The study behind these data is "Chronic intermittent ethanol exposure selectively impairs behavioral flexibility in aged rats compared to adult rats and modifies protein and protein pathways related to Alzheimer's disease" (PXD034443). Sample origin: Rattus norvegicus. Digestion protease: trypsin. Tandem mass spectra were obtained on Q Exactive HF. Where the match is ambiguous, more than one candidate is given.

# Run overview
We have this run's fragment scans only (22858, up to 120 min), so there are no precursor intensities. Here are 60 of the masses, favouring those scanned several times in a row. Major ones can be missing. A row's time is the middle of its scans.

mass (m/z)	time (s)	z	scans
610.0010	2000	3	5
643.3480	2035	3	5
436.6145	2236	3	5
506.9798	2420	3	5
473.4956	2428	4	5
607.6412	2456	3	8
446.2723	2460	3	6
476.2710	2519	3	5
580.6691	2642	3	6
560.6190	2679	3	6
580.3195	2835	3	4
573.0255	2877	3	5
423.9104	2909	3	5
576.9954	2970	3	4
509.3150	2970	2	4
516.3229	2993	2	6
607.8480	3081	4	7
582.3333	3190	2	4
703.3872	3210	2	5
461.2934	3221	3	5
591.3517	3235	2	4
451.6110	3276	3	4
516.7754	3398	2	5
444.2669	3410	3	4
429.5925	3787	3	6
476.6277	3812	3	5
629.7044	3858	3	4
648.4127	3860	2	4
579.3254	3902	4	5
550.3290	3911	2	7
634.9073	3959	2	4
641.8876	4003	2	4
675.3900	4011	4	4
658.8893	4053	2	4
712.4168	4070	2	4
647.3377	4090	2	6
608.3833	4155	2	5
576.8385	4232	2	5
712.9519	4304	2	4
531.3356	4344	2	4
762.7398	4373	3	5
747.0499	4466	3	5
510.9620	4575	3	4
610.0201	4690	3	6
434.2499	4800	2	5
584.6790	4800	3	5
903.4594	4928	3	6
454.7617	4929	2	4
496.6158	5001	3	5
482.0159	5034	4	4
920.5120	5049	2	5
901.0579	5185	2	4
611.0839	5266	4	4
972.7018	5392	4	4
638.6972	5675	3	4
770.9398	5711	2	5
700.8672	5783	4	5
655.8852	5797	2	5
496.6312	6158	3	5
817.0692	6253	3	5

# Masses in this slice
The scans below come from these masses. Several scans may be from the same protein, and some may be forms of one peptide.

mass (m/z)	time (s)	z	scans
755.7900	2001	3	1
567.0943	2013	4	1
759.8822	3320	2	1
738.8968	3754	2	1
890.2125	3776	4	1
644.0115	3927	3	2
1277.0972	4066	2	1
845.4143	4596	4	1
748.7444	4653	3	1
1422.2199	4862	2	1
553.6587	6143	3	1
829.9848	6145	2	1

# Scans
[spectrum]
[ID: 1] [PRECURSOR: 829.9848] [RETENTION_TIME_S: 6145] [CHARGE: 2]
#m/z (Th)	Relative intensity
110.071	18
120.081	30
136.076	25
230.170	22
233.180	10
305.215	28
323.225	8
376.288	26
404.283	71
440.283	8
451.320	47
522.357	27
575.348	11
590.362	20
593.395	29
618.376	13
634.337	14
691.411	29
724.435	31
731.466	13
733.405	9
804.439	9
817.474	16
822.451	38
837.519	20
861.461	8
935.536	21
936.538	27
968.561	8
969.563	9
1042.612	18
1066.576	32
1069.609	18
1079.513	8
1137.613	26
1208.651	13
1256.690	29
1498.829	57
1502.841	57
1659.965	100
Candidates, best first:
#1 [TMTpro]-VWTMLMAAK[TMTpro] | 99%
Interpreted peaks: 451.32 = y1, 522.36 = y2, 593.40 = y3, 724.44 = y4, 837.52 = y5, 968.56 = y6, 1069.61 = y7, 404.28 = b1, 590.36 = b2, 691.41 = b3, 822.45 = b4, 935.54 = b5, 1066.58 = b6, 1137.61 = b7, 1208.65 = b8, 804.44 = b4-H2O, 376.29 = a1, 305.22 = tag ion, 969.56 = y6+i

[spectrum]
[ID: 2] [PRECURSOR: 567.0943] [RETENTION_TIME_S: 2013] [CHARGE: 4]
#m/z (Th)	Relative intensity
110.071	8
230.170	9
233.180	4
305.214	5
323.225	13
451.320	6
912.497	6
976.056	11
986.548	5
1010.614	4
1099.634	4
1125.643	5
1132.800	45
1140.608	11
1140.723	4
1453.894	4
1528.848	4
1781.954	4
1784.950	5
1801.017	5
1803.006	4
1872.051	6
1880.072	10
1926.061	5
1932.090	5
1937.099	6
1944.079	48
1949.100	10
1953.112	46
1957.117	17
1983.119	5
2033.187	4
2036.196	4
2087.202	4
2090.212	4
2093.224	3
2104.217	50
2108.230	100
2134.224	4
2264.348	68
Candidates, best first:
#1 [TMTpro]-K[TMTpro]GTDDK[TMTpro]EQK[TMTpro] | 90%
Interpreted peaks: 451.32 = y1, 1140.72 = y4, 1528.85 = y8, 1010.61 = b4, 1125.64 = b5, 305.21 = tag ion

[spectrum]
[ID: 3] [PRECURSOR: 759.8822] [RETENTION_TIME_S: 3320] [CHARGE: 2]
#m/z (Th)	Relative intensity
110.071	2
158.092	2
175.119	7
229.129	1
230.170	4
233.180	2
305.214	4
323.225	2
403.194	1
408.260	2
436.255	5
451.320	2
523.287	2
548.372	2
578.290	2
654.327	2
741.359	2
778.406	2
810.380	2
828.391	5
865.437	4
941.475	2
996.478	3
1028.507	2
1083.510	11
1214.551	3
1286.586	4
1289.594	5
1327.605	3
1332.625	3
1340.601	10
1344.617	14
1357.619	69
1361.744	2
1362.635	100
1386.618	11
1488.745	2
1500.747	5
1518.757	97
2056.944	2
Candidates, best first:
#1 [TMTpro]-MSMSSISASSAR | 90%
Interpreted peaks: 175.12 = y1, 578.29 = y6, 778.41 = y8, 865.44 = y9, 996.48 = y10, 1083.51 = y11, 436.26 = b1, 523.29 = b2, 654.33 = b3, 741.36 = b4, 828.39 = b5, 941.48 = b6, 1028.51 = b7, 158.09 = y1-NH3, 229.13 = y2-NH3, 403.19 = y4-NH3, 810.38 = b5-H2O, 408.26 = a1, 1518.76 = parent, 305.21 = tag ion

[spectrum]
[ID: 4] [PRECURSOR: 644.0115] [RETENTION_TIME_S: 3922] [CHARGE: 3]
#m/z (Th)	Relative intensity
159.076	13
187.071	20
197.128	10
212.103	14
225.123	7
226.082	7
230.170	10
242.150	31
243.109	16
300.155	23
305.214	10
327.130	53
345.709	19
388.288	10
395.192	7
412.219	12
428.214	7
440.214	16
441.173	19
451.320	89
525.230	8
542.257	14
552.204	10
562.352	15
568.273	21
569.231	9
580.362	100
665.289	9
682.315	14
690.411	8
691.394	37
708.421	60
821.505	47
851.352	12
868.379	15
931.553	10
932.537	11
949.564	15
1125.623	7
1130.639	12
Candidates, best first:
#1 DAIQNPNDIQLQEK[TMTpro] | 99%
Interpreted peaks: 451.32 = y1, 580.36 = y2, 708.42 = y3, 821.51 = y4, 949.56 = y5, 187.07 = b2, 300.16 = b3, 428.21 = b4, 542.26 = b5, 868.38 = b8, 562.35 = y2-H2O, 690.41 = y3-H2O, 691.39 = y3-NH3, 345.71 = y3-H2O²⁺, 931.55 = y5-H2O, 932.54 = y5-NH3, 525.23 = b5-NH3, 851.35 = b8-NH3, 159.08 = a2, 212.10 = NP internal, 242.15 = IQ internal, 243.11 = QN internal, 327.13 = PND internal, 440.21 = PNDI internal, 441.17 = NPND internal, 568.27 = PNDIQ internal, 305.21 = tag ion

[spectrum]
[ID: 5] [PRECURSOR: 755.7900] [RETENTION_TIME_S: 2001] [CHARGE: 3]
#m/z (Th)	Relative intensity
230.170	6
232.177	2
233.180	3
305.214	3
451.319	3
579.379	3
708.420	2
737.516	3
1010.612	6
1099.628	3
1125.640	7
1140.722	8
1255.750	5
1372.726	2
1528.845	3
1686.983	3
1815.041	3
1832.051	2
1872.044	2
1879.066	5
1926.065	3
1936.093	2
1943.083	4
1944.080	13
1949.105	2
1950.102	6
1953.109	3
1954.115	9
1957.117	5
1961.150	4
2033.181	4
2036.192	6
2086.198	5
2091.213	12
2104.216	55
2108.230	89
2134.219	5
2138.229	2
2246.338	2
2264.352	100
Same neutral mass as scan 2, at another charge and at about the same time. Shared peaks include scan 2's b4, b5, y1, y4 and y8.
Candidates, best first:
#1 [TMTpro]-K[TMTpro]GTDDK[TMTpro]EQK[TMTpro] | 90%
Interpreted peaks: 451.32 = y1, 579.38 = y2, 708.42 = y3, 1140.72 = y4, 1255.75 = y5, 1528.85 = y8, 737.52 = b1, 1010.61 = b4, 1125.64 = b5, 1686.98 = b7, 1815.04 = b8, 305.21 = tag ion

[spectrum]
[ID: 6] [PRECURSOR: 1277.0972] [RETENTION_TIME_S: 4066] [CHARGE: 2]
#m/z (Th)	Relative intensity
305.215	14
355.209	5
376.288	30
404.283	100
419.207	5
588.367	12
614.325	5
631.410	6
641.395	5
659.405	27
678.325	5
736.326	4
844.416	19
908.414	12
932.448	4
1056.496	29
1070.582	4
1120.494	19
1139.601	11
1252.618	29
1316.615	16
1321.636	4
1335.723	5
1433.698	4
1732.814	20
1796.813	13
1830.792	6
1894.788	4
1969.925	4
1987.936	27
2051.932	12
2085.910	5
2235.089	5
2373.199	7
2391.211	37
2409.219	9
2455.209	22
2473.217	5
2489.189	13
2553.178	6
Candidates, best first:
#1 [TMTpro]-VPSAPGQES[Phospho]PVPDTESTAPM[Oxidation]R | 85%
#2 [TMTpro]-VPSAPGQES[Phospho]PVPDTESTAP[Oxidation]MR | 5%
The doubt is over which residue is modified.
Interpreted peaks (top candidate): 419.21 = y3, 678.33 = y6, 908.41 = y8, 1120.49 = y10, 1316.62 = y12, 1894.79 = y17, 404.28 = b1, 588.37 = b3, 659.41 = b4, 1070.58 = b8, 1433.70 = b11, 355.21 = y3-CH4SO, 614.33 = y6-CH4SO, 844.42 = y8-CH4SO, 1056.50 = y10-CH4SO, 1252.62 = y12-CH4SO, 1796.81 = y17-H3PO4, 1830.79 = y17-CH4SO, 2051.93 = y20-H3PO4, 2085.91 = y20-CH4SO, 641.40 = b4-H2O, 1139.60 = b9-H3PO4, 1335.72 = b11-H3PO4, 376.29 = a1, 631.41 = a4, 2553.18 = parent, 305.22 = tag ion

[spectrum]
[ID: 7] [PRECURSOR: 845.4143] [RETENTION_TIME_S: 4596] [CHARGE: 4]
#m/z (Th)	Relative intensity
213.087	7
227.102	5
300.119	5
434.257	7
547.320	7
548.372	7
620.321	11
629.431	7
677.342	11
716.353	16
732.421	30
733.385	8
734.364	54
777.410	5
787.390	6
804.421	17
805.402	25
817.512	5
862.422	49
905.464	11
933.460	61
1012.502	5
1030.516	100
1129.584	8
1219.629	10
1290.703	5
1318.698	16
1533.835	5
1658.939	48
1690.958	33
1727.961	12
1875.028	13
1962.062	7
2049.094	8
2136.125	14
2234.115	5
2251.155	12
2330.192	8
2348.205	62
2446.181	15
Candidates, best first:
#1 [TMTpro]-EGEGGAGAPDSSSFS[Phospho]PK[TMTpro]VPEAGESLATR | 95%
Interpreted peaks: 547.32 = y5, 733.39 = y7, 804.42 = y8, 1129.58 = y11, 1658.94 = y13, 2234.12 = y18, 434.26 = b1, 620.32 = b3, 677.34 = b4, 734.36 = b5, 805.40 = b6, 862.42 = b7, 933.46 = b8, 1030.52 = b9, 2446.18 = b19, 1727.96 = y14-H3PO4, 1875.03 = y15-H3PO4, 1962.06 = y16-H3PO4, 2049.09 = y17-H3PO4, 2136.13 = y18-H3PO4, 787.39 = b6-H2O, 1012.50 = b9-H2O, 2251.16 = b18-H3PO4, 2348.21 = b19-H3PO4, 777.41 = a6, 905.46 = a8, 213.09 = PD internal, 227.10 = PE internal, 300.12 = PDS internal, 629.43 = PK[TMTpro]V internal

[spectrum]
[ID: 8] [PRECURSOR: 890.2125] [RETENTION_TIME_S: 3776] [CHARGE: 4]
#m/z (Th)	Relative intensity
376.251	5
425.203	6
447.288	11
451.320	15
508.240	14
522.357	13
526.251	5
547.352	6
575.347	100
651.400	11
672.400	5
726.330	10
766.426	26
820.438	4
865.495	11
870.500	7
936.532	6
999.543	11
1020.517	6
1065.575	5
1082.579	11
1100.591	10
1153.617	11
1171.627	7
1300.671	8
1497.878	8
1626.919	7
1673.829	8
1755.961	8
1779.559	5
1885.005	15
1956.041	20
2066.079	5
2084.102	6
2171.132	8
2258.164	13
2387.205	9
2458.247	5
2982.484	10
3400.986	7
Candidates, best first:
#1 [TMTpro]-AAQPPTETAESSQAEEEK[TMTpro]EAVDEAK[TMTpro] | 99%
Interpreted peaks: 451.32 = y1, 522.36 = y2, 651.40 = y3, 766.43 = y4, 865.50 = y5, 936.53 = y6, 1065.58 = y7, 1497.88 = y8, 1626.92 = y9, 1755.96 = y10, 1885.01 = y11, 1956.04 = y12, 2084.10 = y13, 2171.13 = y14, 2258.16 = y15, 2387.21 = y16, 2458.25 = y17, 376.25 = b1, 447.29 = b2, 575.35 = b3, 672.40 = b4, 870.50 = b6, 999.54 = b7, 1100.59 = b8, 1171.63 = b9, 1300.67 = b10, 1673.83 = b14, 2066.08 = y13-H2O, 1082.58 = b8-H2O, 1153.62 = b9-H2O, 547.35 = a3, 425.20 = PPTE internal, 526.25 = PPTET internal, 820.44 = EEEK[TMTpro] internal

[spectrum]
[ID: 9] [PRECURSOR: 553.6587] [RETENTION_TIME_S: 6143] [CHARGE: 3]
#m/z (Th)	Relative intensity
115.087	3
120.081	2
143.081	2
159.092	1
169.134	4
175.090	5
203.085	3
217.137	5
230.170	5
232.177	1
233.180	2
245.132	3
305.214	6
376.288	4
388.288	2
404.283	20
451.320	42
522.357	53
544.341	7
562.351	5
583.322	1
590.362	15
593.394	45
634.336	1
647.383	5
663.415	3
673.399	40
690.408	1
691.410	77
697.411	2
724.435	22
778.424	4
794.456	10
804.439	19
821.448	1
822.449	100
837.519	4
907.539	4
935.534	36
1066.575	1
The same neutral mass as scan 1, at another charge and at about the same time. The peaks in common include scan 1's b4, b5, b6, y1, y2, y3, y4 and y5.
Candidates, best first:
#1 [TMTpro]-VWTMLMAAK[TMTpro] | 99%
Interpreted peaks: 451.32 = y1, 522.36 = y2, 593.39 = y3, 724.44 = y4, 837.52 = y5, 404.28 = b1, 590.36 = b2, 691.41 = b3, 822.45 = b4, 935.53 = b5, 1066.58 = b6, 673.40 = b3-H2O, 804.44 = b4-H2O, 376.29 = a1, 663.42 = a3, 794.46 = a4, 907.54 = a5, 115.09 = AA-CO internal, 143.08 = AA internal, 175.09 = MA-CO internal, 203.09 = MA internal, 217.14 = ML-CO internal, 245.13 = ML internal, 159.09 = imm W, 305.21 = tag ion

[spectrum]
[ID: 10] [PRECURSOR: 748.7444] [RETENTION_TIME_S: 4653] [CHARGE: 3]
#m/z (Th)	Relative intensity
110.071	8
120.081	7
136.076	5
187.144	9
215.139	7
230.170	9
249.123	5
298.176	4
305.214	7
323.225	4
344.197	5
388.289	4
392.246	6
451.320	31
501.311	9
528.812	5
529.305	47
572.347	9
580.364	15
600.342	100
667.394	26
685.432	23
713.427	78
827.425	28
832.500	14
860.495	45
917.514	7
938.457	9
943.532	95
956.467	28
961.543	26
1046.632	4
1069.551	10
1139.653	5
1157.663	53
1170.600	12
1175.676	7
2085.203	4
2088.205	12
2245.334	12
Candidates, best first:
#1 [TMTpro]-SHAIFTITIEC[Carbamidomethyl]SEK[TMTpro] | 99%
Interpreted peaks: 451.32 = y1, 580.36 = y2, 667.39 = y3, 827.43 = y4, 956.47 = y5, 1069.55 = y6, 1170.60 = y7, 392.25 = b1, 529.31 = b2, 600.34 = b3, 713.43 = b4, 860.50 = b5, 961.54 = b6, 1175.68 = b8, 938.46 = y5-H2O, 943.53 = b6-H2O, 528.81 = b7-H2O²⁺, 1157.66 = b8-H2O, 501.31 = a2, 572.35 = a3, 685.43 = a4, 832.50 = a5, 187.14 = TI-CO internal, 215.14 = TI internal, 249.12 = FT internal, 110.07 = imm H, 120.08 = imm F, 305.21 = tag ion

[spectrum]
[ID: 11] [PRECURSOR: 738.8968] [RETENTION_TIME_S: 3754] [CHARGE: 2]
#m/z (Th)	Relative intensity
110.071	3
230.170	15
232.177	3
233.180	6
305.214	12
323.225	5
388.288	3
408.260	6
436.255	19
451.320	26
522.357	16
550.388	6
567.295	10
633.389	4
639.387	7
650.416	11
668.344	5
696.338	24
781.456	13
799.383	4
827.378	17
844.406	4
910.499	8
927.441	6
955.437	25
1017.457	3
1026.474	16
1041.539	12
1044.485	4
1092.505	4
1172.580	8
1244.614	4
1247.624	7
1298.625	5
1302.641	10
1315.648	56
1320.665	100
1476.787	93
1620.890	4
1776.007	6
Candidates, best first:
#1 [TMTpro]-MMEMQAK[TMTpro] | 99%
Interpreted peaks: 451.32 = y1, 522.36 = y2, 650.42 = y3, 781.46 = y4, 910.50 = y5, 1041.54 = y6, 436.26 = b1, 567.30 = b2, 696.34 = b3, 827.38 = b4, 955.44 = b5, 1026.47 = b6, 633.39 = y3-NH3, 408.26 = a1, 668.34 = a3, 799.38 = a4, 927.44 = a5, 1476.79 = parent, 305.21 = tag ion

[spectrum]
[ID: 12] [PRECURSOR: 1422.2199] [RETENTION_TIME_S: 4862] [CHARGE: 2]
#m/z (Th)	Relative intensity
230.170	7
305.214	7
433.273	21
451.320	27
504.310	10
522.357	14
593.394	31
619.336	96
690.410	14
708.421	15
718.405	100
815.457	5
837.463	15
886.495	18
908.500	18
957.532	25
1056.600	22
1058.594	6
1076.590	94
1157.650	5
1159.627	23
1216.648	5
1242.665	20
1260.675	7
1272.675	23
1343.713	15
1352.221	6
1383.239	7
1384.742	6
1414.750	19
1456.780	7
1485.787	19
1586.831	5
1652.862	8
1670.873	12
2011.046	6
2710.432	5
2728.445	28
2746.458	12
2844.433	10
Candidates, best first:
#1 [TMTpro]-QADVPAAVTDAAATT[Phospho]PAAEDAAK[TMTpro] | 99%
Interpreted peaks: 451.32 = y1, 522.36 = y2, 593.39 = y3, 708.42 = y4, 837.46 = y5, 908.50 = y6, 1076.59 = y8, 433.27 = b1, 504.31 = b2, 619.34 = b3, 718.41 = b4, 815.46 = b5, 886.50 = b6, 957.53 = b7, 1056.60 = b8, 1157.65 = b9, 1272.68 = b10, 1343.71 = b11, 1414.75 = b12, 1485.79 = b13, 1586.83 = b14, 690.41 = y4-H2O, 1159.63 = y9-H3PO4, 1260.68 = y10-H3PO4, 305.21 = tag ion

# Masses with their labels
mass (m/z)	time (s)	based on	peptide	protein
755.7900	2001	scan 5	[TMTpro]-K[TMTpro]GTDDK[TMTpro]EQK[TMTpro]	Map1a
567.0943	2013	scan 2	[TMTpro]-K[TMTpro]GTDDK[TMTpro]EQK[TMTpro]	Map1a
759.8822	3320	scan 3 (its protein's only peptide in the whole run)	[TMTpro]-MSMSSISASSAR	Stk32c (rests on one peptide)
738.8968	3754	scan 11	[TMTpro]-MMEMQAK[TMTpro]	Kif3a
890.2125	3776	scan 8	[TMTpro]-AAQPPTETAESSQAEEEK[TMTpro]EAVDEAK[TMTpro]	Gap43
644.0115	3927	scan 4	DAIQNPNDIQLQEK[TMTpro]	Cyria
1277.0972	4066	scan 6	[TMTpro]-VPSAPGQES[Phospho]PVPDTESTAPM[Oxidation]R (site uncertain)	Map1a
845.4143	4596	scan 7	[TMTpro]-EGEGGAGAPDSSSFS[Phospho]PK[TMTpro]VPEAGESLATR	Map1a
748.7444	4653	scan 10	[TMTpro]-SHAIFTITIEC[Carbamidomethyl]SEK[TMTpro]	Kif3a
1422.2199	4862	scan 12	[TMTpro]-QADVPAAVTDAAATT[Phospho]PAAEDAAK[TMTpro]	Gap43
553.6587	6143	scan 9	[TMTpro]-VWTMLMAAK[TMTpro]	Kif3a
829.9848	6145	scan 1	[TMTpro]-VWTMLMAAK[TMTpro]	Kif3a

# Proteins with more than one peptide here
- Scans 1, 9, 10 and 11: 3 peptides of Kinesin-like protein (Kif3a, A0A8I6AP89). These scans cover residues 220-233, 419-425 and 549-557 of its 720 residues.
- Scans 2, 5, 6 and 7: 3 peptides of Microtubule-associated protein 1A (Map1a, P34926). These scans cover residues 1492-1500, 1776-1796 and 1883-1910 of its 2774 residues.
- Scans 8 and 12: 2 peptides of Neuromodulin (Gap43, P07936). These scans cover residues 158-205 of its 226 residues.